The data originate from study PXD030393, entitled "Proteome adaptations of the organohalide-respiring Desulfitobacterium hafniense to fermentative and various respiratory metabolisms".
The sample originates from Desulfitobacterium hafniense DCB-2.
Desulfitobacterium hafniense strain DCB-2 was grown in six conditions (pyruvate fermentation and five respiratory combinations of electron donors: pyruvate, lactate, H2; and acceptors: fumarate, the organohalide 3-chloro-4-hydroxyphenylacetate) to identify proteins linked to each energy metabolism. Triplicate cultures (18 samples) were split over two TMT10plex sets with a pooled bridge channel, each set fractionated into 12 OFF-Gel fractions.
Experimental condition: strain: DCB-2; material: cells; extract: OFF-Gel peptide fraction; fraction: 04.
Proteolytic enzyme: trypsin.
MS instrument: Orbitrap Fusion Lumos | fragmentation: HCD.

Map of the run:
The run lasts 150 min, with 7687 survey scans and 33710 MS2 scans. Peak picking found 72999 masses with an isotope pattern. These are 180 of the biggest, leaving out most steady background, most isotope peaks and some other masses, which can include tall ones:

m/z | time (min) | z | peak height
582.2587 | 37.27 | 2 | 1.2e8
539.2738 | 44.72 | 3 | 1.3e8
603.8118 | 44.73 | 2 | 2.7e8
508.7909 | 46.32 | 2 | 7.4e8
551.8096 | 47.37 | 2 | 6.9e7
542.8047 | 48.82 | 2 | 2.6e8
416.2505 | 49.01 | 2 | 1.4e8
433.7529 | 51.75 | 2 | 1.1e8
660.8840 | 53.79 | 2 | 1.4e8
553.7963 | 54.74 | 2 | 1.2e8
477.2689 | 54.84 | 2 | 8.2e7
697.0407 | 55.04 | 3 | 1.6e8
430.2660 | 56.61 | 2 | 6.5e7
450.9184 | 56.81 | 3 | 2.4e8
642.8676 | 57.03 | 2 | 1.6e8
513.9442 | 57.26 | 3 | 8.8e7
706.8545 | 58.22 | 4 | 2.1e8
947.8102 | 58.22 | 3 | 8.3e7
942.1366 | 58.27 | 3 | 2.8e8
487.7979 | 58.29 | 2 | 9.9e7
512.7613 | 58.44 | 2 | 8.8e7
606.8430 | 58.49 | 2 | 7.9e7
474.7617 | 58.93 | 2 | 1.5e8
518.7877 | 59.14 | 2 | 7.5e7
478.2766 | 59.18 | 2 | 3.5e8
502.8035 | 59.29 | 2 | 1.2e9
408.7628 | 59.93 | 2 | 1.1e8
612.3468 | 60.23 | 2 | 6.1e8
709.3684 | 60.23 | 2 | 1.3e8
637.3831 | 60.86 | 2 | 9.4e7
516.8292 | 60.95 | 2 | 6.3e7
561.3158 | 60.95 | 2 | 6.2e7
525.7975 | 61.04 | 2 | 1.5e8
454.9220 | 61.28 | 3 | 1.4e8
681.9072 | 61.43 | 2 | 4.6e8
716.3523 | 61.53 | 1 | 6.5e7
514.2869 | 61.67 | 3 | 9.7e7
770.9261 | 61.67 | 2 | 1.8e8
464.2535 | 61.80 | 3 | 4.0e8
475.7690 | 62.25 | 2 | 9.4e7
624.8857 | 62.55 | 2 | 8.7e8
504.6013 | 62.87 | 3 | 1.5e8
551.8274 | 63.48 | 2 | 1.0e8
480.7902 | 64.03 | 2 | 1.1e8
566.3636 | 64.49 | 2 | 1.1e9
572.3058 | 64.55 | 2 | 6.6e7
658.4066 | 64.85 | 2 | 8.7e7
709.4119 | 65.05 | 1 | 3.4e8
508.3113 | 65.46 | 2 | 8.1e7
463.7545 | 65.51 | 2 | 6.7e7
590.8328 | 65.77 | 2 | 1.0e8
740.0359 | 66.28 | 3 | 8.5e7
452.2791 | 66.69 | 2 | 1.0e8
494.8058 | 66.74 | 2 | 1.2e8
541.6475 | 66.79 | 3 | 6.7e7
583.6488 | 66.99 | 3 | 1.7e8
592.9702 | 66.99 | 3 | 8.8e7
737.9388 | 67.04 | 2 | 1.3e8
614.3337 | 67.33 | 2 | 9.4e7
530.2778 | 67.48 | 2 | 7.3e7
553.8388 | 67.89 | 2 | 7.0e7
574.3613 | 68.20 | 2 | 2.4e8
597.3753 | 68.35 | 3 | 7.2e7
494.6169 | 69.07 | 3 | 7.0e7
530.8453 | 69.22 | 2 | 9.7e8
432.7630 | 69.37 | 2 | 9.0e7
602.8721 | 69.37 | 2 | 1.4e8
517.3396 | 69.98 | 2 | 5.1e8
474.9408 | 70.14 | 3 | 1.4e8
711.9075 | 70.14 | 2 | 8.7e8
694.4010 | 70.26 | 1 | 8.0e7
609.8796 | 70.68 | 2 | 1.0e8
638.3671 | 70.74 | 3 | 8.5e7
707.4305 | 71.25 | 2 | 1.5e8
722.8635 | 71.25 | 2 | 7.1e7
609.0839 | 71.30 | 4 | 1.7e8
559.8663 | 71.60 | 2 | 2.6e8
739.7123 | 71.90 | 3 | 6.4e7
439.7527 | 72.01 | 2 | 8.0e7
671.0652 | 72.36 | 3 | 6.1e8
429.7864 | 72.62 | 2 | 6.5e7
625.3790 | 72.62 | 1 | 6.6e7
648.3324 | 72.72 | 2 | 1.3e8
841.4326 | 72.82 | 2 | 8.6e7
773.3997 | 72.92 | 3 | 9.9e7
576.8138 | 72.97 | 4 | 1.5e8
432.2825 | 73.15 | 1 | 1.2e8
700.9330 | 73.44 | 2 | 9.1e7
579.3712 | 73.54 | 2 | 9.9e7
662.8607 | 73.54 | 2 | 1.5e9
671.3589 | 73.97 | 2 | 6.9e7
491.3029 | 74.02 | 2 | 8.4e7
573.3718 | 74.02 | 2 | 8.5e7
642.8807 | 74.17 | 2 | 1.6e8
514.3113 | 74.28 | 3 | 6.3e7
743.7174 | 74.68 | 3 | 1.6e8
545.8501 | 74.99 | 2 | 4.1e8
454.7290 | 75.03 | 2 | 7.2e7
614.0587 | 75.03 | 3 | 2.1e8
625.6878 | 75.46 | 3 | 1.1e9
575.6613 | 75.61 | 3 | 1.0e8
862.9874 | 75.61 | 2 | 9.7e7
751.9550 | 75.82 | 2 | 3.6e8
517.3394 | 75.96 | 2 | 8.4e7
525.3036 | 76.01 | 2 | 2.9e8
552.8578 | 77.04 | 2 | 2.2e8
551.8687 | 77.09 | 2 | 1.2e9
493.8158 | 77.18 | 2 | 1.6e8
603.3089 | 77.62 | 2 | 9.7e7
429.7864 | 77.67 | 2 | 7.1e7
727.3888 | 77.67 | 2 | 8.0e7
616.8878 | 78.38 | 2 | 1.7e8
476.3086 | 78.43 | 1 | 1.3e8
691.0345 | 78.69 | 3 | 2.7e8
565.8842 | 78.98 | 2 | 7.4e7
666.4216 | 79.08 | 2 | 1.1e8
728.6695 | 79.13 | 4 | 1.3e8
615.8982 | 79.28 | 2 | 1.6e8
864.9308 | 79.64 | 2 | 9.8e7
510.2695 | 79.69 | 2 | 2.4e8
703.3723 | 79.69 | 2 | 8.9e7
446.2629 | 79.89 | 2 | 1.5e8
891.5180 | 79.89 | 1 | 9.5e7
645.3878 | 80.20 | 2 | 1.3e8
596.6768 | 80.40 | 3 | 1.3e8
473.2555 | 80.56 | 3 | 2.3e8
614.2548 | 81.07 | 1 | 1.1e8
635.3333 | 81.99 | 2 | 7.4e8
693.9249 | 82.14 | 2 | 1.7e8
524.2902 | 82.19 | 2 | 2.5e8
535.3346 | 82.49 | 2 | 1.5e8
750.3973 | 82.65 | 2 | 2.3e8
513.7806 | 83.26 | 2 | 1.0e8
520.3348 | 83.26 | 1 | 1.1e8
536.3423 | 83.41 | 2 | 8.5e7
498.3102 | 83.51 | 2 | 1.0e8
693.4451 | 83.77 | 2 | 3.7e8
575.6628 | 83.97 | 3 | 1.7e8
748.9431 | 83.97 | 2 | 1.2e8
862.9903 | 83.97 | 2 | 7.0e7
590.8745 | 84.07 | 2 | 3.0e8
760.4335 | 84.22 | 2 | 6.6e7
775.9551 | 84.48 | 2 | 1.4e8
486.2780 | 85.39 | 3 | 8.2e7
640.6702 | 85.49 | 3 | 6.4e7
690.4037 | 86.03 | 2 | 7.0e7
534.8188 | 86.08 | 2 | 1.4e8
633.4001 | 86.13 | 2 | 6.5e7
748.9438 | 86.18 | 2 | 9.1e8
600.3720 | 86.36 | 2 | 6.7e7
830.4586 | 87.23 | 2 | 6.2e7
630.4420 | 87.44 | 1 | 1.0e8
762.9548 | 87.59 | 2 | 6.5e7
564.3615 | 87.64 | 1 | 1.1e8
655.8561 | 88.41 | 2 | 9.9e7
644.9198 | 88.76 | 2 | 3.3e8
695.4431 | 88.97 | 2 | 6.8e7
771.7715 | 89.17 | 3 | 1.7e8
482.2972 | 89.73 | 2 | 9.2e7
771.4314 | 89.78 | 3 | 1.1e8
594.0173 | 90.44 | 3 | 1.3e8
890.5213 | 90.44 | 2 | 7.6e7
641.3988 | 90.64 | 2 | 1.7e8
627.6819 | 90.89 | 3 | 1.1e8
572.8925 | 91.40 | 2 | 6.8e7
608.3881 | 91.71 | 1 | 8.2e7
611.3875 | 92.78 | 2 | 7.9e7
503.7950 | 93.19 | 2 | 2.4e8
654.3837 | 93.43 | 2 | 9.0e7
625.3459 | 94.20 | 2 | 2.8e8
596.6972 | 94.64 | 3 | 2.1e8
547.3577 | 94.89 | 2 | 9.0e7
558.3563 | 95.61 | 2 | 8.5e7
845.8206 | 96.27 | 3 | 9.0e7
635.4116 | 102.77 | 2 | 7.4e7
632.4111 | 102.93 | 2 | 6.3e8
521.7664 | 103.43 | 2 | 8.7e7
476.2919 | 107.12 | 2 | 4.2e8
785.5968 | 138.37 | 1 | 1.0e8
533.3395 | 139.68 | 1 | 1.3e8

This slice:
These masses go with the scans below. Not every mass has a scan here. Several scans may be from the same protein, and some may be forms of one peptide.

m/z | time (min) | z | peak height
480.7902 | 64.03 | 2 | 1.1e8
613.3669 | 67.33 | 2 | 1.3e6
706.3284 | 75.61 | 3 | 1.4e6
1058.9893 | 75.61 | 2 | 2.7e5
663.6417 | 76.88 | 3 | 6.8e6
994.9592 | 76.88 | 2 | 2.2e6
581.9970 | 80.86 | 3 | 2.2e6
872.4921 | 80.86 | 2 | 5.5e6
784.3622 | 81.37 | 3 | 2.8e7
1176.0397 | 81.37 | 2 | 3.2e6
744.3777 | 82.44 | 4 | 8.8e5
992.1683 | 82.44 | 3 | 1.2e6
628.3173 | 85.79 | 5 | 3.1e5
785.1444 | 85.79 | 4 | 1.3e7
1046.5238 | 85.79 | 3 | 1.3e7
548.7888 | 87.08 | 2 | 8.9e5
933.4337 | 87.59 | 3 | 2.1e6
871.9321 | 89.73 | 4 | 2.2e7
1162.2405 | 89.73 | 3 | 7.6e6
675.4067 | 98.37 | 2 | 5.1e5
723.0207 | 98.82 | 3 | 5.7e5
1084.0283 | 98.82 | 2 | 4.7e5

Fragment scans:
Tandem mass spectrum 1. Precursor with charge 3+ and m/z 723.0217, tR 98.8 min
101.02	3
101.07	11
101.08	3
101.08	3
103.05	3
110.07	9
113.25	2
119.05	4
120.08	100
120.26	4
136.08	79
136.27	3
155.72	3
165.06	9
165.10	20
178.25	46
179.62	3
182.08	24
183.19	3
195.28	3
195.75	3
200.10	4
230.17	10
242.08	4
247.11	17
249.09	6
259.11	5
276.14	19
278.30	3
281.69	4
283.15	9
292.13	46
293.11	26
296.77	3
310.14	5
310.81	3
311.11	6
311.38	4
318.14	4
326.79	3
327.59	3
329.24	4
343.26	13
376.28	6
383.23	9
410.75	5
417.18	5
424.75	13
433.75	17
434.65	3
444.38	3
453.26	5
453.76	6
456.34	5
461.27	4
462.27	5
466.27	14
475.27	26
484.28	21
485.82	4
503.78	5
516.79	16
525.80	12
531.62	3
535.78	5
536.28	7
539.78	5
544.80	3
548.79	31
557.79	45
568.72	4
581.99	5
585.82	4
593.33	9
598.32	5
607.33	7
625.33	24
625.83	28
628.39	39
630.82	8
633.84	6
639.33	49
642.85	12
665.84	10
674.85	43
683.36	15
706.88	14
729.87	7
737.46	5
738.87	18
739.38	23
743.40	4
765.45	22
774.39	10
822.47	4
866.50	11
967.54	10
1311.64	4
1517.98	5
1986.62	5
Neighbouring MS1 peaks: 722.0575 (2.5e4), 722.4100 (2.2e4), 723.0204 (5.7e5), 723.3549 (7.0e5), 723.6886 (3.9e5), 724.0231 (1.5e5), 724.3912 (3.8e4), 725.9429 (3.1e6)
Interpreted peaks: y1+ = 182.08, y2+ = 310.14, b1+ = 343.26, b2+ = 456.34, b4+ = 628.39, b5+ = 765.45, b5++ = 383.23, b6+ = 866.50, b6++ = 433.75, b7+ = 967.54, b7++ = 484.28, b8++ = 557.79, b9++ = 639.33, b10++ = 674.85, b11++ = 738.87, b12++ = 774.39, y2-H2O+ = 292.13, y2-NH3+ = 293.11, b6-H2O++ = 424.75, b7-H2O++ = 475.27, b8-H2O++ = 548.79, b10-H2O++ = 665.84, b11-H2O++ = 729.87, a5+ = 737.46, internal AQ = 200.10, internal TM(+15.99) = 249.09, internal FQ = 276.14, internal M(+15.99)Y = 311.11, immonium Q = 101.07, immonium H = 110.07, immonium F = 120.08, immonium Y = 136.08, intact tag = 230.17, b11++ M+1 = 739.38
Candidate: (+229.16)-IIGDHTTM(+15.99)YAQAYFQY (99%)

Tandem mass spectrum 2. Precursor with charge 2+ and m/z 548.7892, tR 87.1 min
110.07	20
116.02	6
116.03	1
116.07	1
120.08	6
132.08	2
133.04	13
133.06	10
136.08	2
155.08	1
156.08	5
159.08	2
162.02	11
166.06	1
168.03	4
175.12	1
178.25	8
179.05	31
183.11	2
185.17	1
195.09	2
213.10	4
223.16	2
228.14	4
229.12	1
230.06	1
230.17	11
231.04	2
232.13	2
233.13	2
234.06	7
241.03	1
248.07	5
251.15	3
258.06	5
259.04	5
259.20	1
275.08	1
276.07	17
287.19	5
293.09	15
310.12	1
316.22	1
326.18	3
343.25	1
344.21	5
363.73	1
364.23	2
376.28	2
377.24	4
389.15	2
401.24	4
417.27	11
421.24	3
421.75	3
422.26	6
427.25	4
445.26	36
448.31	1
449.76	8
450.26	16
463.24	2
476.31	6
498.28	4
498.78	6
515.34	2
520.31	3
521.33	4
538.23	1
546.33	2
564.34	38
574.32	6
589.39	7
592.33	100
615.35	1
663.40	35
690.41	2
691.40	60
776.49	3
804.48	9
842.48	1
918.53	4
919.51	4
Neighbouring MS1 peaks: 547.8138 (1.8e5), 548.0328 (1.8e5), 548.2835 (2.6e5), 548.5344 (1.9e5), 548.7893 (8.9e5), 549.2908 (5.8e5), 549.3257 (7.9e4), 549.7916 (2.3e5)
Interpreted peaks: y1+ = 179.05, y2+ = 293.09, b1+ = 287.19, b2+ = 344.21, b3+ = 445.26, b4+ = 592.33, b5+ = 691.40, b6+ = 804.48, b7+ = 918.53, y2-H2O+ = 275.08, y2-NH3+ = 276.07, y3-NH3+ = 389.15, b3-H2O+ = 427.25, b4-H2O+ = 574.32, a1+ = 259.20, a2+ = 316.22, a3+ = 417.27, a4+ = 564.34, a5+ = 663.40, a6+ = 776.49, internal GT = 159.08, internal LN = 228.14, immonium F = 120.08, immonium C(cam) = 133.04, intact tag = 230.17
Candidate: (+229.16)-GGTFVLNC(+57.02) (99%)

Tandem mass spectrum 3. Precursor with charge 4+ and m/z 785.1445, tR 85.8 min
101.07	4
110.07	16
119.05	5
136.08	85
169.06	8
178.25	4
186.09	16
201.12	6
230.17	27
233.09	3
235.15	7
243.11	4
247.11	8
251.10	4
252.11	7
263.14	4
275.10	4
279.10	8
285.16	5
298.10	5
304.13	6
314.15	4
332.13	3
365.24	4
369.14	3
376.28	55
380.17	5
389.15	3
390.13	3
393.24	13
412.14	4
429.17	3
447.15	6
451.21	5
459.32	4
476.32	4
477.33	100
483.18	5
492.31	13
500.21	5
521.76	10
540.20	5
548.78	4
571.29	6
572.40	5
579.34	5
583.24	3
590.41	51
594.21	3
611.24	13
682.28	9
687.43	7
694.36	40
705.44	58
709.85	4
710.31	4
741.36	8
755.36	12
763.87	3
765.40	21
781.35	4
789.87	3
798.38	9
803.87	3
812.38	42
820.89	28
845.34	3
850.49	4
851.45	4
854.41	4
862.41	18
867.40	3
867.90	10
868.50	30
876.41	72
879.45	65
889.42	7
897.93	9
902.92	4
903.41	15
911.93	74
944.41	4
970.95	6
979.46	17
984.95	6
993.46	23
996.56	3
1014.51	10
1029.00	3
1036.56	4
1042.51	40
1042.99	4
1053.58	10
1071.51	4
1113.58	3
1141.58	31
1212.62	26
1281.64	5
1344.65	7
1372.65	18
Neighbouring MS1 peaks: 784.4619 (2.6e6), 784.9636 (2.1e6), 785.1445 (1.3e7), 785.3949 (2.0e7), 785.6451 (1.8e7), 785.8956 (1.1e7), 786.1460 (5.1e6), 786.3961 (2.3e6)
Interpreted peaks: y1+ = 376.28, y2+ = 477.33, y3+ = 590.41, y4+ = 705.44, y5+ = 868.50, y6+ = 996.56, y7+ = 1053.58, b1+ = 393.24, b2+ = 492.31, b3+ = 579.34, b4+ = 694.36, b5+ = 765.40, b6+ = 879.45, b7+ = 1042.51, b8+ = 1141.58, b9+ = 1212.62, b10+ = 1372.65, b11++ = 755.36, b12++ = 812.38, b13++ = 876.41, b14++ = 911.93, b15++ = 993.46, b16++ = 1042.99, b17++ = 1071.51, y2-H2O+ = 459.32, y3-H2O+ = 572.40, y4-H2O+ = 687.43, y5-H2O+ = 850.49, y7-NH3+ = 1036.56, b6-NH3+ = 862.41, b12-NH3++ = 803.87, b13-H2O++ = 867.40, b13-NH3++ = 867.90, b14-H2O++ = 902.92, b14-NH3++ = 903.41, b15-NH3++ = 984.95, a1+ = 365.24, a6+ = 851.45, a7+ = 1014.51, a8+ = 1113.58, a10+ = 1344.65, internal AN = 186.09, internal YV-CO = 235.15, internal NQ = 243.11, internal YD-CO = 251.10, internal HN = 252.11, internal YV = 263.14, internal YD = 279.10, internal VGQ = 285.16, internal C(+57.02)H = 298.10, internal NQA = 314.15, internal AC(+57.02)H = 369.14, internal HNQ = 380.17, internal C(+57.02)HN = 412.14, internal HNQA = 451.21, internal AC(+57.02)HN = 483.18, internal C(+57.02)HNQ = 540.20, immonium Q = 101.07, immonium H = 110.07, immonium Y = 136.08, intact tag = 230.17
Candidate: (+229.16)-YVSDANYVAC(+57.02)HNQAYVGQYDLTK(+229.16) (99%)

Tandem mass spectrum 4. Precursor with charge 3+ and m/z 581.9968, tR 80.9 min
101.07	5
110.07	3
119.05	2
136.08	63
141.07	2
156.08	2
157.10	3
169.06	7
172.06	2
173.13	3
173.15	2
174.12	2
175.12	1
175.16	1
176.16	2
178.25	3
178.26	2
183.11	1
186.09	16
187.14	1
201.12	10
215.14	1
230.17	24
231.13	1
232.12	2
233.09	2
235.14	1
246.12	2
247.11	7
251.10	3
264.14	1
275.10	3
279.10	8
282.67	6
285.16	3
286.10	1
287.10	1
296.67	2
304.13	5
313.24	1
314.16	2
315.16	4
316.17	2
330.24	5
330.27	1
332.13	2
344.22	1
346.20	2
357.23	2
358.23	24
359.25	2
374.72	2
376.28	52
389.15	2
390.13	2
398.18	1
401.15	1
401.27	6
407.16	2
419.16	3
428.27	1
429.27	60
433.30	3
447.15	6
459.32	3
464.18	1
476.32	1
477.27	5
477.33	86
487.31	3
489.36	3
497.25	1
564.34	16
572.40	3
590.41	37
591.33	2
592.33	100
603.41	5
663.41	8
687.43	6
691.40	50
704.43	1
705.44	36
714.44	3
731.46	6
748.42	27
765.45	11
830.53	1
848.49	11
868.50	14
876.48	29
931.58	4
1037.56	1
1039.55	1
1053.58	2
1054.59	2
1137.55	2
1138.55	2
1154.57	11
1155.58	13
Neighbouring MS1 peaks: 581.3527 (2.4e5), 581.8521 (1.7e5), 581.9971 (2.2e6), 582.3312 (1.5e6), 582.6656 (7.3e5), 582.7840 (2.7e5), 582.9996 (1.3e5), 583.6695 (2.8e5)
Relative to scan 3, the neutral mass is about 1393.58 Da lighter. The peaks in common include that scan's y1+, y2+, y3+, y4+, y5+ and y7+.
Interpreted peaks: y1+ = 376.28, y2+ = 477.33, y3+ = 590.41, y4+ = 705.44, y5+ = 868.50, y7+ = 1053.58, b1+ = 358.23, b2+ = 429.27, b3+ = 592.33, b4+ = 691.40, b5+ = 748.42, b6+ = 876.48, b7+ = 1039.55, b8+ = 1154.57, y1-NH3+ = 359.25, y2-H2O+ = 459.32, y3-H2O+ = 572.40, y4-H2O+ = 687.43, y4-H2O++ = 344.22, b8-NH3+ = 1137.55, a1+ = 330.24, a2+ = 401.27, a3+ = 564.34, a4+ = 663.41, a6+ = 848.49, internal VG = 157.10, internal GQ = 186.09, internal LT-CO = 187.14, internal LT = 215.14, internal YD-CO = 251.10, internal YD = 279.10, internal VGQ = 285.16, internal QYD = 407.16, internal GQYD = 464.18, immonium Q = 101.07, immonium Y = 136.08, intact tag = 230.17, y7+ M+1 = 1054.59, b8-NH3+ M+1 = 1138.55, b8+ M+1 = 1155.58
Candidate: (+229.16)-QAYVGQYDLTK(+229.16) (99%)

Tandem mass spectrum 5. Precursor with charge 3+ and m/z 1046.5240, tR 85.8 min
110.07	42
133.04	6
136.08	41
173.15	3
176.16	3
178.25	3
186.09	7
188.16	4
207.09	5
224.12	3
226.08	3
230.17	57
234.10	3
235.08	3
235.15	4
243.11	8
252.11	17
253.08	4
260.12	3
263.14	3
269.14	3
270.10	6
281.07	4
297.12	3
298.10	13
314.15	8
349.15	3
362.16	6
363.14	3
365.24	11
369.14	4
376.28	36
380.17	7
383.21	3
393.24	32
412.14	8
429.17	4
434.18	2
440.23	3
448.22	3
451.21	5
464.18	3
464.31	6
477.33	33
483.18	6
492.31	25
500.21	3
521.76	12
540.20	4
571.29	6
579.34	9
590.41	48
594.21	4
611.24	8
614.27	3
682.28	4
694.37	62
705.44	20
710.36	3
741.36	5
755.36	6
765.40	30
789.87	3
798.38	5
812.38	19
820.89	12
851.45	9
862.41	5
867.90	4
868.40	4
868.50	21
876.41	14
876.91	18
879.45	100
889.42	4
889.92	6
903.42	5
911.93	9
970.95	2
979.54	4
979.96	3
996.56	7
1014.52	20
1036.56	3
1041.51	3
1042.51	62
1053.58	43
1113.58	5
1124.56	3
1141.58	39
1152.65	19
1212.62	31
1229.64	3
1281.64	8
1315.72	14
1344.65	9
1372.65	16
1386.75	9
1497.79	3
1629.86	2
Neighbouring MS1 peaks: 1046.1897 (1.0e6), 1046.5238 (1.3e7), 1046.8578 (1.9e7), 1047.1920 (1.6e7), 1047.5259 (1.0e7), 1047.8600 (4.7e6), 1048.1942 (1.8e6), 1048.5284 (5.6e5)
The same neutral mass as scan 3, at another charge and at about the same time. Recurring here: scan 3's b14++, y1+, y2+, y3+, y4+, y5+, y6+ and y7+.
Interpreted peaks: y1+ = 376.28, y2+ = 477.33, y3+ = 590.41, y4+ = 705.44, y5+ = 868.50, y6+ = 996.56, y7+ = 1053.58, y8+ = 1152.65, y9+ = 1315.72, y10+ = 1386.75, b1+ = 393.24, b2+ = 492.31, b3+ = 579.34, b4+ = 694.37, b5+ = 765.40, b6+ = 879.45, b7+ = 1042.51, b8+ = 1141.58, b9+ = 1212.62, b10+ = 1372.65, b11++ = 755.36, b12++ = 812.38, b13++ = 876.41, b14++ = 911.93, y6-NH3+ = 979.54, y7-NH3+ = 1036.56, y11-NH3+ = 1497.79, b6-NH3+ = 862.41, b8-NH3+ = 1124.56, b13-NH3++ = 867.90, b14-NH3++ = 903.42, a1+ = 365.24, a2+ = 464.31, a6+ = 851.45, a7+ = 1014.52, a8+ = 1113.58, a10+ = 1344.65, internal AN = 186.09, internal HN-CO = 224.12, internal YV-CO = 235.15, internal NQ = 243.11, internal HN = 252.11, internal YV = 263.14, internal C(+57.02)H-CO = 270.10, internal C(+57.02)H = 298.10, internal NQA = 314.15, internal ANY = 349.15, internal AC(+57.02)H = 369.14, internal HNQ = 380.17, internal C(+57.02)HN = 412.14, internal ANYV = 448.22, internal HNQA = 451.21, internal DANY = 464.18, internal AC(+57.02)HN = 483.18, internal C(+57.02)HNQ = 540.20, immonium H = 110.07, immonium C(cam) = 133.04, immonium Y = 136.08, intact tag = 230.17, b13-NH3++ M+1 = 868.40, b13++ M+1 = 876.91
Candidate: (+229.16)-YVSDANYVAC(+57.02)HNQAYVGQYDLTK(+229.16) (99%)

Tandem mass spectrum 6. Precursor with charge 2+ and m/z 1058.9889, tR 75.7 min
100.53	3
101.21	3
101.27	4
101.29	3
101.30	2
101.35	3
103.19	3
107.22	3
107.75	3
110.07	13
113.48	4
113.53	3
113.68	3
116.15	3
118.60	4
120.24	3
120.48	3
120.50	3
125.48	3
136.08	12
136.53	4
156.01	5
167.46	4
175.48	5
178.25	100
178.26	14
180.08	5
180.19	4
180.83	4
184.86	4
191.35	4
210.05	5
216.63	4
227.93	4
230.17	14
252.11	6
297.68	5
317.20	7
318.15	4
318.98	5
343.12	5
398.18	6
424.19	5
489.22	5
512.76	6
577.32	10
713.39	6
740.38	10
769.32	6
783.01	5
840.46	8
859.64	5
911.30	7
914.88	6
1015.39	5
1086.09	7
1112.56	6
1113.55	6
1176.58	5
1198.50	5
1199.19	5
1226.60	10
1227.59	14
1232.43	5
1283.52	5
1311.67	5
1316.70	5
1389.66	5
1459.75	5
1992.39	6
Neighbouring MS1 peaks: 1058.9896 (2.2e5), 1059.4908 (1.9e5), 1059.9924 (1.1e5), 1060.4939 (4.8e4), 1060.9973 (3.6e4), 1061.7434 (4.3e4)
Interpreted peaks: y3+ = 398.18, b1+ = 317.20, b3+ = 577.32, b4+ = 740.38, b8+ = 1112.56, b9+ = 1226.60, b10+ = 1389.66, immonium H = 110.07, immonium Y = 136.08, intact tag = 230.17, b8+ M+1 = 1113.55, b9+ M+1 = 1227.59
Candidate: (+229.16)-SPYYVSDANYVAC(+57.02)HNQ (75%); another sequence or form (25%)

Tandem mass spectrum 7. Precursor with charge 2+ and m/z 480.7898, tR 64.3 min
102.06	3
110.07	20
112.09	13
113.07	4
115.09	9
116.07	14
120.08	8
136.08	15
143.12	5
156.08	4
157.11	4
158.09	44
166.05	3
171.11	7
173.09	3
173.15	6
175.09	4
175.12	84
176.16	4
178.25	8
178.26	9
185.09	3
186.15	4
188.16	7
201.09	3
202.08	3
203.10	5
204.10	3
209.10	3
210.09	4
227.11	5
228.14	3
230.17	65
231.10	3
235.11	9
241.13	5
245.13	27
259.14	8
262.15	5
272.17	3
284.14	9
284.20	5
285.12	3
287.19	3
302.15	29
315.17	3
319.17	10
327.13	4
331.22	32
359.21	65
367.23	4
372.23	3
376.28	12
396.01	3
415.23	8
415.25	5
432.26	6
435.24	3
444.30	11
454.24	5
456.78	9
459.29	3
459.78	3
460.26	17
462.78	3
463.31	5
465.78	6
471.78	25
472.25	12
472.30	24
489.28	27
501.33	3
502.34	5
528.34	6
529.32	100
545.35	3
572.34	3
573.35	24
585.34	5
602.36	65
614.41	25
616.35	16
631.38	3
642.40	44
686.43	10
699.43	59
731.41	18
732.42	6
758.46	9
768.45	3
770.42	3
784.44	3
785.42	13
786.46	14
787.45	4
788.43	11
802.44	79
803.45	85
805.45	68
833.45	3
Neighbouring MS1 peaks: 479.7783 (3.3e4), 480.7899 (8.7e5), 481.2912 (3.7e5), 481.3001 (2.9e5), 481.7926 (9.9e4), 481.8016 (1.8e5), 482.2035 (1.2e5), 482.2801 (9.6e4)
Interpreted peaks: y1+ = 175.12, y2+ = 262.15, y3+ = 319.17, y4+ = 432.26, y5+ = 489.28, y6+ = 602.36, b1+ = 359.21, b2+ = 472.30, b3+ = 529.32, b4+ = 642.40, b5+ = 699.43, b6+ = 786.46, y1-H2O+ = 157.11, y1-NH3+ = 158.09, y2-NH3+ = 245.13, y3-NH3+ = 302.15, y4-NH3+ = 415.23, y5-NH3+ = 472.25, y6-NH3+ = 585.34, b6-H2O+ = 768.45, a1+ = 331.22, a2+ = 444.30, a3+ = 501.33, a4+ = 614.41, a6+ = 758.46, precursor-H2O++ = 471.78, internal IG-CO = 143.12, internal IG = 171.11, internal GLG = 228.14, internal IGL = 284.20, internal GLGS = 315.17, immonium E = 102.06, immonium R-NH3 = 112.09, intact tag = 230.17
Candidate: (+229.16)-EIGLGSR (99%)

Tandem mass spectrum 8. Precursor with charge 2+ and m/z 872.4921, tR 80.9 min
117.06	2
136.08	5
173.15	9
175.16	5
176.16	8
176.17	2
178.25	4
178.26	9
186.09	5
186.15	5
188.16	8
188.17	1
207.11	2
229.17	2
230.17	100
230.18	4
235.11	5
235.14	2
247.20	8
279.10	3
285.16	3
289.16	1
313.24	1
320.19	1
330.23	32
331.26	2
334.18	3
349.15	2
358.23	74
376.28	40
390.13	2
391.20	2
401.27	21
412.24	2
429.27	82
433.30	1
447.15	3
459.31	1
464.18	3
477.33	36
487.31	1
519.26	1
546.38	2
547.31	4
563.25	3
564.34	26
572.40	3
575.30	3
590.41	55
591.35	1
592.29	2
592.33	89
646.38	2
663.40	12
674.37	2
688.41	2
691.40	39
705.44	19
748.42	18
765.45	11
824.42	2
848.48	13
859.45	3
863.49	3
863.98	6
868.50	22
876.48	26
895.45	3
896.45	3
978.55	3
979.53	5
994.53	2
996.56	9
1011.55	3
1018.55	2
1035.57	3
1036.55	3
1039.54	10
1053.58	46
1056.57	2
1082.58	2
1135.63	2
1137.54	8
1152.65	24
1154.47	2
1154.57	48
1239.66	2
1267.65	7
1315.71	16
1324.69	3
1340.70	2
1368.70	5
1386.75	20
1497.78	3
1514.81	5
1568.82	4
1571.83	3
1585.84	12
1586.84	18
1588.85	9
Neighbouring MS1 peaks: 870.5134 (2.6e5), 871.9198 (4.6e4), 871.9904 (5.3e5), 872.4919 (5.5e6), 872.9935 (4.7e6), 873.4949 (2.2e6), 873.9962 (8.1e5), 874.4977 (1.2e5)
Same neutral mass as scan 4, in a different charge state and at about the same time. The peaks in common include scan 4's b7+, b8+, y1+, y2+, y3+, y4+, y5+ and y7+.
Interpreted peaks: y1+ = 376.28, y2+ = 477.33, y3+ = 590.41, y4+ = 705.44, y5+ = 868.50, y6+ = 996.56, y7+ = 1053.58, y8+ = 1152.65, y9+ = 1315.71, y10+ = 1386.75, b1+ = 358.23, b2+ = 429.27, b3+ = 592.33, b4+ = 691.40, b5+ = 748.42, b6+ = 876.48, b7+ = 1039.54, b8+ = 1154.57, b9+ = 1267.65, b10+ = 1368.70, y2-H2O+ = 459.31, y3-H2O+ = 572.40, y4-NH3+ = 688.41, y6-H2O+ = 978.55, y6-NH3+ = 979.53, y7-H2O+ = 1035.57, y7-NH3+ = 1036.55, y8-NH3+ = 1135.63, b2-NH3+ = 412.24, b3-NH3+ = 575.30, b4-NH3+ = 674.37, b6-NH3+ = 859.45, b8-NH3+ = 1137.54, a1+ = 330.23, a2+ = 401.27, a3+ = 564.34, a4+ = 663.40, a6+ = 848.48, a7+ = 1011.55, a9+ = 1239.66, a10+ = 1340.70, precursor-H2O++ = 863.49, precursor-NH3++ = 863.98, internal GQ = 186.09, internal AY-CO = 207.11, internal AY = 235.11, internal YD = 279.10, internal VGQ = 285.16, internal AYV = 334.18, internal GQY = 349.15, internal AYVG = 391.20, internal GQYD = 464.18, immonium Y = 136.08, intact tag = 230.17
Candidate: (+229.16)-QAYVGQYDLTK(+229.16) (99%)

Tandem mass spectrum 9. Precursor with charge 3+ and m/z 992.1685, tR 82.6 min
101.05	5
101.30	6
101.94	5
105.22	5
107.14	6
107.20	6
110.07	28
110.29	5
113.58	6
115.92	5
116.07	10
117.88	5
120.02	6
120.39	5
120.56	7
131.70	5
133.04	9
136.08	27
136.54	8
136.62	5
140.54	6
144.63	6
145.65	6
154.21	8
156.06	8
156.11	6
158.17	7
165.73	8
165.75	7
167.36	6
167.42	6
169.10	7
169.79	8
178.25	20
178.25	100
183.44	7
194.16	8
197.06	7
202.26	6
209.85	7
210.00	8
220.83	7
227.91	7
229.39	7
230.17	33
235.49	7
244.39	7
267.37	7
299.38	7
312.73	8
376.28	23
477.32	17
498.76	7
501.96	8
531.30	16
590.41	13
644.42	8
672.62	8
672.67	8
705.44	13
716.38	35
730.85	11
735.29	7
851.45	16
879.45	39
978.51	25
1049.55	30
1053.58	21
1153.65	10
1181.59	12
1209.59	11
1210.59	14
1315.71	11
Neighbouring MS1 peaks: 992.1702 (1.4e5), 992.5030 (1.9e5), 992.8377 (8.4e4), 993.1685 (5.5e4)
Relative to scan 3, the neutral mass is about 163.07 Da lighter. Shared peaks include that scan's y1+, y2+, y3+, y4+ and y7+. Shifted by that mass: that scan's b4+ to 531.30 (b3+ here), b6+ to 716.38 (b5+ here), b7+ to 879.45 (b6+ here), b8+ to 978.51 (b7+ here), b9+ to 1049.55 (b8+ here).
Interpreted peaks: y1+ = 376.28, y2+ = 477.32, y3+ = 590.41, y4+ = 705.44, y7+ = 1053.58, y9+ = 1315.71, b3+ = 531.30, b5+ = 716.38, b6+ = 879.45, b7+ = 978.51, b8+ = 1049.55, b9+ = 1209.59, b11++ = 730.85, a6+ = 851.45, a9+ = 1181.59, immonium H = 110.07, immonium C(cam) = 133.04, immonium Y = 136.08, intact tag = 230.17, b9+ M+1 = 1210.59
Candidate: (+229.16)-VSDANYVAC(+57.02)HNQAYVGQYDLTK(+229.16) (99%)

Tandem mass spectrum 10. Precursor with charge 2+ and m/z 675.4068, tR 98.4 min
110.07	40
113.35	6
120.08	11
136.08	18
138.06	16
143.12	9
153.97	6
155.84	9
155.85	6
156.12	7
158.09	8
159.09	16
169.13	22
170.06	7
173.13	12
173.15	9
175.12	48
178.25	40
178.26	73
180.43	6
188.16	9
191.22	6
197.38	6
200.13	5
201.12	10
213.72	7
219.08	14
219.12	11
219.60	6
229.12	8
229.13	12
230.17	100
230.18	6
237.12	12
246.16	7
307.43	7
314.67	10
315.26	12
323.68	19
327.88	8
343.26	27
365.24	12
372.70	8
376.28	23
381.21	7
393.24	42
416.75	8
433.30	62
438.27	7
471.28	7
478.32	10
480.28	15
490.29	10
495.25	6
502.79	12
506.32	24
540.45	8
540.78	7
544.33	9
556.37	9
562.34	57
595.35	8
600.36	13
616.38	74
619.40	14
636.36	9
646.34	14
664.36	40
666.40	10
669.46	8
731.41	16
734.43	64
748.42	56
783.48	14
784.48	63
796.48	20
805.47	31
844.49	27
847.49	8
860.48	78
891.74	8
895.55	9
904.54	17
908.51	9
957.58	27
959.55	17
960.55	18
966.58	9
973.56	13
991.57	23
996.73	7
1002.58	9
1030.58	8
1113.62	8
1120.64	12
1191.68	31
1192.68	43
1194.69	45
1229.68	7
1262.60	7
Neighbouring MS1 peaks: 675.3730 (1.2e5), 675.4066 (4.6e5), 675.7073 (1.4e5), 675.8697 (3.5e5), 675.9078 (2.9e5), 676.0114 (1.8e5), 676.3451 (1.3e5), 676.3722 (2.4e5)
Interpreted peaks: y1+ = 175.12, y2+ = 246.16, y6+ = 616.38, y7+ = 731.41, y8+ = 844.49, y9+ = 957.58, b1+ = 393.24, b2+ = 506.32, b3+ = 619.40, b4+ = 734.43, b5+ = 805.47, b6+ = 904.54, b7+ = 991.57, y1-NH3+ = 158.09, y2-NH3+ = 229.13, b7-H2O+ = 973.56, a1+ = 365.24, a2+ = 478.32, precursor-H2O++ = 666.40, immonium Y = 136.08, intact tag = 230.17
Candidate: (+229.16)-YIIDAVSIAR (99%)

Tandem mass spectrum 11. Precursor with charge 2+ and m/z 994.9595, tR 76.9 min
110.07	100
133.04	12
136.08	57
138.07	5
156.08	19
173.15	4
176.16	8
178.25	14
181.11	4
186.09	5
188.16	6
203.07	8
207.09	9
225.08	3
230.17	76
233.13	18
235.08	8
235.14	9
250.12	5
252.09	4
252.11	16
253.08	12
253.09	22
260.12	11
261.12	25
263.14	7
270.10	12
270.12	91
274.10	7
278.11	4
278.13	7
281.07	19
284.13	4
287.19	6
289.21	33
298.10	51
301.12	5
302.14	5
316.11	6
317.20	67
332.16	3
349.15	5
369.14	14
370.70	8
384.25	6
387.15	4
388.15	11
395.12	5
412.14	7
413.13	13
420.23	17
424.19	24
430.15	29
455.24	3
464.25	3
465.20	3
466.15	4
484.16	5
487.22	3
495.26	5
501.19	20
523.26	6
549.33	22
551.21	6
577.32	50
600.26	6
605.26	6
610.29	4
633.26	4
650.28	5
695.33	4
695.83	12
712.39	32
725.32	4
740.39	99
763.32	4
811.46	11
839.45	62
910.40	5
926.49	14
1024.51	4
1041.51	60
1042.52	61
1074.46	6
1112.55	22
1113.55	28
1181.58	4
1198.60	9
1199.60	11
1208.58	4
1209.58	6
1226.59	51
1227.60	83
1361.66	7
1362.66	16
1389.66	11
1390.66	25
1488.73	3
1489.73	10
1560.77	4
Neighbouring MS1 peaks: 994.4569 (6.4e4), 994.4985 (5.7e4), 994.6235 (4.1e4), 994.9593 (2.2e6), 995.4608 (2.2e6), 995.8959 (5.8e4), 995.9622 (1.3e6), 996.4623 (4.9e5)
Interpreted peaks: y2+ = 270.12, y3+ = 430.15, y4+ = 501.19, y5+ = 600.26, y6+ = 763.32, b1+ = 317.20, b3+ = 577.32, b4+ = 740.39, b5+ = 839.45, b6+ = 926.49, b7+ = 1041.51, b8+ = 1112.55, b9+ = 1226.59, b10+ = 1389.66, b11+ = 1488.73, y2-H2O+ = 252.11, y2-NH3+ = 253.09, y3-H2O+ = 412.14, y3-NH3+ = 413.13, y4-NH3+ = 484.16, b9-H2O+ = 1208.58, a1+ = 289.21, a3+ = 549.33, a4+ = 712.39, a5+ = 811.46, a9+ = 1198.60, a10+ = 1361.66, internal AN = 186.09, internal SD = 203.07, internal PY-CO = 233.13, internal YV-CO = 235.14, internal NY-CO = 250.12, internal PY = 261.12, internal YV = 263.14, internal C(+57.02)H-CO = 270.10, internal SDA = 274.10, internal NY = 278.11, internal VSD-H2O = 284.13, internal C(+57.02)H = 298.10, internal DAN = 301.12, internal VSD = 302.14, internal ANY = 349.15, internal AC(+57.02)H = 369.14, internal SDAN = 388.15, internal PYY = 424.19, internal YVSD = 465.20, internal PYYV = 523.26, internal PYYVS = 610.29, internal PYYVSD = 725.32, immonium H = 110.07, immonium C(cam) = 133.04, immonium Y = 136.08, intact tag = 230.17, b7+ M+1 = 1042.52, b8+ M+1 = 1113.55, a9+ M+1 = 1199.60
Candidate: (+229.16)-SPYYVSDANYVAC(+57.02)HN (99%)

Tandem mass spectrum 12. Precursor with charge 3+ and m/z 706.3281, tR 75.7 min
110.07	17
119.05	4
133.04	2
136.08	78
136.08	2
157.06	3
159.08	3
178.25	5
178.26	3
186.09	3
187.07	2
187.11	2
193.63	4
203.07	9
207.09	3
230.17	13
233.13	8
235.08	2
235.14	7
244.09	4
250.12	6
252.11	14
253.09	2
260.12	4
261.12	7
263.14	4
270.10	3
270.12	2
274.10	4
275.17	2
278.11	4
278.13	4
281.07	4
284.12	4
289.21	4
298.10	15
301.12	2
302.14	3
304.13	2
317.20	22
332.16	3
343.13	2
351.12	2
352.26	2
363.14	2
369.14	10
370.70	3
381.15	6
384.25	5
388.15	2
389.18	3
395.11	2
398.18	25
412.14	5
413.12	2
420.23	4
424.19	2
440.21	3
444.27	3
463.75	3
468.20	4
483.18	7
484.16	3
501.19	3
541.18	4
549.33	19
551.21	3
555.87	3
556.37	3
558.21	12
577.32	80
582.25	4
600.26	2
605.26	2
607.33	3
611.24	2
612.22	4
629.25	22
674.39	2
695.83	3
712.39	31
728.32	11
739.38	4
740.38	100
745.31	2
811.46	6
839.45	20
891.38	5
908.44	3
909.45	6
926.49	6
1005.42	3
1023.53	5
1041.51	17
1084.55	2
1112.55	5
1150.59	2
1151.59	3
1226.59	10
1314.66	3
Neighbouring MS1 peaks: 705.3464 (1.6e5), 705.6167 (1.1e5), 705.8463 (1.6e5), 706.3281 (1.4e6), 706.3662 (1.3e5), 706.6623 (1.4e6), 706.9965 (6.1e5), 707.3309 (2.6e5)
Compared with scan 11, this peptide measures about 128.06 Da heavier. Shared peaks include that scan's b1+, b3+, b4+, b5+, b6+, b7+, b8+ and b9+. Shifted by that mass: scan 11's y2+ to 398.18 (y3+ here), y3+ to 558.21 (y4+ here), y4+ to 629.25 (y5+ here), y5+ to 728.32 (y6+ here), y6+ to 891.38 (y7+ here).
Interpreted peaks: y2+ = 261.12, y3+ = 398.18, y4+ = 558.21, y5+ = 629.25, y6+ = 728.32, y7+ = 891.38, y8+ = 1005.42, b1+ = 317.20, b3+ = 577.32, b4+ = 740.38, b5+ = 839.45, b6+ = 926.49, b7+ = 1041.51, b8+ = 1112.55, b9+ = 1226.59, y2-NH3+ = 244.09, y3-NH3+ = 381.15, y4-NH3+ = 541.18, y5-NH3+ = 612.22, a1+ = 289.21, a3+ = 549.33, a4+ = 712.39, a5+ = 811.46, a8+ = 1084.55, internal DA-CO = 159.08, internal AN = 186.09, internal DA = 187.07, internal VS = 187.11, internal SD = 203.07, internal YV-CO = 235.14, internal NY-CO = 250.12, internal HN = 252.11, internal YV = 263.14, internal C(+57.02)H-CO = 270.10, internal SDA = 274.10, internal NY = 278.11, internal VSD-H2O = 284.12, internal C(+57.02)H = 298.10, internal DAN = 301.12, internal VSD = 302.14, internal AC(+57.02)H = 369.14, internal SDAN = 388.15, internal C(+57.02)HN = 412.14, internal PYY = 424.19, internal VAC(+57.02)H = 468.20, internal AC(+57.02)HN = 483.18, immonium H = 110.07, immonium C(cam) = 133.04, immonium Y = 136.08, intact tag = 230.17
Candidate: (+229.16)-SPYYVSDANYVAC(+57.02)HNQ (99%)

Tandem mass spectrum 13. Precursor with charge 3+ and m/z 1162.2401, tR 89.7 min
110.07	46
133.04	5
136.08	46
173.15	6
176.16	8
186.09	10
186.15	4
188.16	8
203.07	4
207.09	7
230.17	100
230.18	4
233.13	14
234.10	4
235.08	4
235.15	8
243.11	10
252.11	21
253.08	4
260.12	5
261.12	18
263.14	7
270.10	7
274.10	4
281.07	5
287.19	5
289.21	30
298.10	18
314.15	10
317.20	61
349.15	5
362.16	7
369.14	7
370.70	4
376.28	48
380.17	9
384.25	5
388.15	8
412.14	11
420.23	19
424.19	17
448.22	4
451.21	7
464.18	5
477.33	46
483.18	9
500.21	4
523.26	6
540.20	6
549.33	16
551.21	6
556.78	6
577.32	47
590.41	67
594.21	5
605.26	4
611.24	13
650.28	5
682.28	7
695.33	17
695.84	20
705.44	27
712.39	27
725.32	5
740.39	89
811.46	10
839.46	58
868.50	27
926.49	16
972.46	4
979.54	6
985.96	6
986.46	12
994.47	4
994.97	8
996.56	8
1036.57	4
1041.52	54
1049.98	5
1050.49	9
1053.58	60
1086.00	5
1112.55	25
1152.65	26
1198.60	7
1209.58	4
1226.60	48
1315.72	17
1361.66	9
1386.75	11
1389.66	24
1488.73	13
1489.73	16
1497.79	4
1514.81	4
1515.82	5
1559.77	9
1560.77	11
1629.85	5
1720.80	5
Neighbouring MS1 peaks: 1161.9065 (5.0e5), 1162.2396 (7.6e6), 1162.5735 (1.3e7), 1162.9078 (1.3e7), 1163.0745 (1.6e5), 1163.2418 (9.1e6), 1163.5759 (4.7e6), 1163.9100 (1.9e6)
Against scan 5, the neutral mass is about 347.15 Da heavier. The peaks in common include scan 5's y3+, y4+, y5+, y6+, y7+, y8+, y9+ and y10+. Moved by the same mass: that scan's b1+ to 740.39 (b4+ here), b2+ to 839.46 (b5+ here), b3+ to 926.49 (b6+ here), b4+ to 1041.52 (b7+ here), b5+ to 1112.55 (b8+ here).
Interpreted peaks: y1+ = 376.28, y2+ = 477.33, y3+ = 590.41, y4+ = 705.44, y5+ = 868.50, y6+ = 996.56, y7+ = 1053.58, y8+ = 1152.65, y9+ = 1315.72, y10+ = 1386.75, y11+ = 1514.81, b1+ = 317.20, b3+ = 577.32, b4+ = 740.39, b5+ = 839.46, b6+ = 926.49, b7+ = 1041.52, b8+ = 1112.55, b9+ = 1226.60, b10+ = 1389.66, b11+ = 1488.73, b12+ = 1559.77, b15++ = 985.96, b16++ = 1049.98, y3-NH3++ = 287.19, y6-NH3+ = 979.54, y7-NH3+ = 1036.57, y11-NH3+ = 1497.79, a1+ = 289.21, a3+ = 549.33, a4+ = 712.39, a5+ = 811.46, a9+ = 1198.60, a10+ = 1361.66, internal AN = 186.09, internal SD = 203.07, internal PY-CO = 233.13, internal YV-CO = 235.15, internal NQ = 243.11, internal HN = 252.11, internal PY = 261.12, internal YV = 263.14, internal C(+57.02)H-CO = 270.10, internal SDA = 274.10, internal C(+57.02)H = 298.10, internal NQA = 314.15, internal ANY = 349.15, internal AC(+57.02)H = 369.14, internal HNQ = 380.17, internal SDAN = 388.15, internal C(+57.02)HN = 412.14, internal PYY = 424.19, internal ANYV = 448.22, internal HNQA = 451.21, internal DANY = 464.18, internal AC(+57.02)HN = 483.18, internal PYYV = 523.26, internal C(+57.02)HNQ = 540.20, internal PYYVSD = 725.32, immonium H = 110.07, immonium C(cam) = 133.04, immonium Y = 136.08, intact tag = 230.17, b15++ M+1 = 986.46, b16++ M+1 = 1050.49, b11+ M+1 = 1489.73, y11+ M+1 = 1515.82, b12+ M+1 = 1560.77
Candidate: (+229.16)-SPYYVSDANYVAC(+57.02)HNQAYVGQYDLTK(+229.16) (99%)

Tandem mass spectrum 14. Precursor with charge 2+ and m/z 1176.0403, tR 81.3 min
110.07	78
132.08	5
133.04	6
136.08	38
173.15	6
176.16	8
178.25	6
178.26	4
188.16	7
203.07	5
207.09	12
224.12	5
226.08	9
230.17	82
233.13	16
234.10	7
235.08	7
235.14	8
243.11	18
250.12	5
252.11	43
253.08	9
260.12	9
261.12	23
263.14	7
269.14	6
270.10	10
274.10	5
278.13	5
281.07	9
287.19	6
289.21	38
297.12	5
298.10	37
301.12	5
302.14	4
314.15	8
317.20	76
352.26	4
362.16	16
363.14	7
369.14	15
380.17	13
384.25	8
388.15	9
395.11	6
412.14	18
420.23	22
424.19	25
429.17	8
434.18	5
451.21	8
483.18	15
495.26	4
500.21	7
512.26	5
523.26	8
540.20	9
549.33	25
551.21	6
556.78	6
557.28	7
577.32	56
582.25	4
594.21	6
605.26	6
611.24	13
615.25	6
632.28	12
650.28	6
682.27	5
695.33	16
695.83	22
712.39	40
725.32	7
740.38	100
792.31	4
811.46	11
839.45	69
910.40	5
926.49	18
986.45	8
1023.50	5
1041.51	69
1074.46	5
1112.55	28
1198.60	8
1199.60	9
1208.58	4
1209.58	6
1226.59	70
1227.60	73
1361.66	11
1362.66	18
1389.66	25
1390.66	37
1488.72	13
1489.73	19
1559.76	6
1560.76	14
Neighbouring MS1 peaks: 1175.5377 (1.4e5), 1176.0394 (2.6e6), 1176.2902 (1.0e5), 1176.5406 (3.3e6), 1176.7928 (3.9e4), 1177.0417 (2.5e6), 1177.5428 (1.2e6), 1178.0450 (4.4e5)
Compared with scan 12, the neutral mass is about 234.10 Da heavier. Shared peaks include scan 12's b1+, b3+, b4+, b5+, b6+, b7+, b8+ and b9+. Shifted by that mass: that scan's y3+ to 632.28 (y5+ here), y4+ to 792.31 (y6+ here).
Interpreted peaks: y5+ = 632.28, y6+ = 792.31, b1+ = 317.20, b3+ = 577.32, b4+ = 740.38, b5+ = 839.45, b6+ = 926.49, b7+ = 1041.51, b8+ = 1112.55, b9+ = 1226.59, b10+ = 1389.66, b11+ = 1488.72, b12+ = 1559.76, y5-NH3+ = 615.25, b7-H2O+ = 1023.50, b9-H2O+ = 1208.58, b9-NH3+ = 1209.58, a1+ = 289.21, a3+ = 549.33, a4+ = 712.39, a5+ = 811.46, a9+ = 1198.60, a10+ = 1361.66, internal SD = 203.07, internal HN-CO = 224.12, internal PY-CO = 233.13, internal YV-CO = 235.14, internal NQ = 243.11, internal HN = 252.11, internal PY = 261.12, internal YV = 263.14, internal C(+57.02)H-CO = 270.10, internal SDA = 274.10, internal C(+57.02)H = 298.10, internal DAN = 301.12, internal VSD = 302.14, internal NQA = 314.15, internal AC(+57.02)H = 369.14, internal HNQ = 380.17, internal SDAN = 388.15, internal C(+57.02)HN = 412.14, internal PYY = 424.19, internal HNQA = 451.21, internal AC(+57.02)HN = 483.18, internal PYYV = 523.26, internal C(+57.02)HNQ = 540.20, internal PYYVSD = 725.32, immonium H = 110.07, immonium C(cam) = 133.04, immonium Y = 136.08, intact tag = 230.17, a9+ M+1 = 1199.60, b9+ M+1 = 1227.60, b10+ M+1 = 1390.66, b11+ M+1 = 1489.73
Candidate: (+229.16)-SPYYVSDANYVAC(+57.02)HNQAY (99%)

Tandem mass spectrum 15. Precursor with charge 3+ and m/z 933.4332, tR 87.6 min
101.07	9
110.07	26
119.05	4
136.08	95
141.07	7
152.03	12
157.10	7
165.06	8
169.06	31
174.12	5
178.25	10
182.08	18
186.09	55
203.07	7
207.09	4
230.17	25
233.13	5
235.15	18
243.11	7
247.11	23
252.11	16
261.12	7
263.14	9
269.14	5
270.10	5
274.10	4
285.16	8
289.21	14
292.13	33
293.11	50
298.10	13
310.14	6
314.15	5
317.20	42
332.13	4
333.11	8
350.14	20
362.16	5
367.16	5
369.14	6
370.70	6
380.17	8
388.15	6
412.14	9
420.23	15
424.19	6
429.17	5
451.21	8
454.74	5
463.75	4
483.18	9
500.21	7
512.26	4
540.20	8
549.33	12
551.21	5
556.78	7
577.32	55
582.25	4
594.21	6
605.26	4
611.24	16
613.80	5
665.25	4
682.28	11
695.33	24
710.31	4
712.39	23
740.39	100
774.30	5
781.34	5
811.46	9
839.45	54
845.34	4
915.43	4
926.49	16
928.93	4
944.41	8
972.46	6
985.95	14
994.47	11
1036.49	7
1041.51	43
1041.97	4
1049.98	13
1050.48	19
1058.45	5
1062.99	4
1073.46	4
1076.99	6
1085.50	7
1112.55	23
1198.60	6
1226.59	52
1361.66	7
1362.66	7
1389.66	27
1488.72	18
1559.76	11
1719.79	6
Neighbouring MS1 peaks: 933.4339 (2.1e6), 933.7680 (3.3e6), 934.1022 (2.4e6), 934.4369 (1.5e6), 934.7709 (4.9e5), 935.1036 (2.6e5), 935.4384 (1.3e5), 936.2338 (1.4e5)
Relative to scan 14, the neutral mass is about 447.21 Da heavier. Recurring here: scan 14's b5+, b6+, b7+, b8+, b9+, b10+, b11+ and b12+.
Interpreted peaks: y1+ = 182.08, y2+ = 310.14, y3+ = 367.16, b1+ = 317.20, b3+ = 577.32, b4+ = 740.39, b5+ = 839.45, b6+ = 926.49, b7+ = 1041.51, b8+ = 1112.55, b9+ = 1226.59, b10+ = 1389.66, b11+ = 1488.72, b12+ = 1559.76, b13+ = 1719.79, b14++ = 928.93, b15++ = 985.95, b16++ = 1049.98, b17++ = 1085.50, y2-H2O+ = 292.13, y2-NH3+ = 293.11, y3-NH3+ = 350.14, b17-NH3++ = 1076.99, a1+ = 289.21, a3+ = 549.33, a4+ = 712.39, a5+ = 811.46, a9+ = 1198.60, a10+ = 1361.66, internal VG = 157.10, internal AN = 186.09, internal SD = 203.07, internal PY-CO = 233.13, internal YV-CO = 235.15, internal NQ = 243.11, internal HN = 252.11, internal PY = 261.12, internal YV = 263.14, internal C(+57.02)H-CO = 270.10, internal SDA = 274.10, internal VGQ = 285.16, internal C(+57.02)H = 298.10, internal NQA = 314.15, internal AC(+57.02)H = 369.14, internal HNQ = 380.17, internal SDAN = 388.15, internal C(+57.02)HN = 412.14, internal PYY = 424.19, internal HNQA = 451.21, internal AC(+57.02)HN = 483.18, internal C(+57.02)HNQ = 540.20, immonium Q = 101.07, immonium H = 110.07, immonium Y = 136.08, intact tag = 230.17, b16++ M+1 = 1050.48, a10+ M+1 = 1362.66
Candidate: (+229.16)-SPYYVSDANYVAC(+57.02)HNQAYVGQY (99%)

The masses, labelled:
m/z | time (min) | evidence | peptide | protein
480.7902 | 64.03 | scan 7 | (+229.16)-EIGLGSR | Pyruvate:ferredoxin oxidoreductase (B8FY18)
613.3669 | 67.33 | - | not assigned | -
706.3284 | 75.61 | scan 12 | (+229.16)-SPYYVSDANYVAC(+57.02)HNQ | Pyruvate:ferredoxin oxidoreductase (B8FY18)
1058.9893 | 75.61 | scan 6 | (+229.16)-SPYYVSDANYVAC(+57.02)HNQ (uncertain) | Pyruvate:ferredoxin oxidoreductase (B8FY18), if the peptide is right
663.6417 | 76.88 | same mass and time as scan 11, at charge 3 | (+229.16)-SPYYVSDANYVAC(+57.02)HN | Pyruvate:ferredoxin oxidoreductase (B8FY18)
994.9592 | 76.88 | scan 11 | (+229.16)-SPYYVSDANYVAC(+57.02)HN | Pyruvate:ferredoxin oxidoreductase (B8FY18)
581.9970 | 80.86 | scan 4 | (+229.16)-QAYVGQYDLTK(+229.16) | Pyruvate:ferredoxin oxidoreductase (B8FY18)
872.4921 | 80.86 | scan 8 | (+229.16)-QAYVGQYDLTK(+229.16) | Pyruvate:ferredoxin oxidoreductase (B8FY18)
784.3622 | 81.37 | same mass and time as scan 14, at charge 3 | (+229.16)-SPYYVSDANYVAC(+57.02)HNQAY | Pyruvate:ferredoxin oxidoreductase (B8FY18)
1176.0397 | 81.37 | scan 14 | (+229.16)-SPYYVSDANYVAC(+57.02)HNQAY | Pyruvate:ferredoxin oxidoreductase (B8FY18)
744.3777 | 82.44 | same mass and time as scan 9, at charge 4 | (+229.16)-VSDANYVAC(+57.02)HNQAYVGQYDLTK(+229.16) | Pyruvate:ferredoxin oxidoreductase (B8FY18)
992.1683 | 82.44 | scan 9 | (+229.16)-VSDANYVAC(+57.02)HNQAYVGQYDLTK(+229.16) | Pyruvate:ferredoxin oxidoreductase (B8FY18)
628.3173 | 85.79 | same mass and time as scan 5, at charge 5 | (+229.16)-YVSDANYVAC(+57.02)HNQAYVGQYDLTK(+229.16) | Pyruvate:ferredoxin oxidoreductase (B8FY18)
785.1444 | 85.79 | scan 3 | (+229.16)-YVSDANYVAC(+57.02)HNQAYVGQYDLTK(+229.16) | Pyruvate:ferredoxin oxidoreductase (B8FY18)
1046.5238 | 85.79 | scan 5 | (+229.16)-YVSDANYVAC(+57.02)HNQAYVGQYDLTK(+229.16) | Pyruvate:ferredoxin oxidoreductase (B8FY18)
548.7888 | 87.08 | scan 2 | (+229.16)-GGTFVLNC(+57.02) | Pyruvate:ferredoxin oxidoreductase (B8FY18)
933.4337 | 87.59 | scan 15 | (+229.16)-SPYYVSDANYVAC(+57.02)HNQAYVGQY | Pyruvate:ferredoxin oxidoreductase (B8FY18)
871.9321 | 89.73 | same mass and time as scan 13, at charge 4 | (+229.16)-SPYYVSDANYVAC(+57.02)HNQAYVGQYDLTK(+229.16) | Pyruvate:ferredoxin oxidoreductase (B8FY18)
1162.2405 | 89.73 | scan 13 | (+229.16)-SPYYVSDANYVAC(+57.02)HNQAYVGQYDLTK(+229.16) | Pyruvate:ferredoxin oxidoreductase (B8FY18)
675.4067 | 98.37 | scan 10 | (+229.16)-YIIDAVSIAR | Pyruvate:ferredoxin oxidoreductase (B8FY18)
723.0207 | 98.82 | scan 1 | (+229.16)-IIGDHTTM(+15.99)YAQAYFQY | Pyruvate:ferredoxin oxidoreductase (B8FY18)
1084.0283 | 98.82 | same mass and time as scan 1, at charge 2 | (+229.16)-IIGDHTTM(+15.99)YAQAYFQY | Pyruvate:ferredoxin oxidoreductase (B8FY18)

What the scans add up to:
- Scans 1, 2, 3, 4, 5, 7, 8, 9, 10, 11, 12, 13, 14 and 15: 12 peptides of Pyruvate:ferredoxin oxidoreductase (Dhaf_0054, B8FY18). These scans cover residues 438-453, 475-500, 505-512 and 539-555 of its 1176 residues. Scan 6 may belong here too.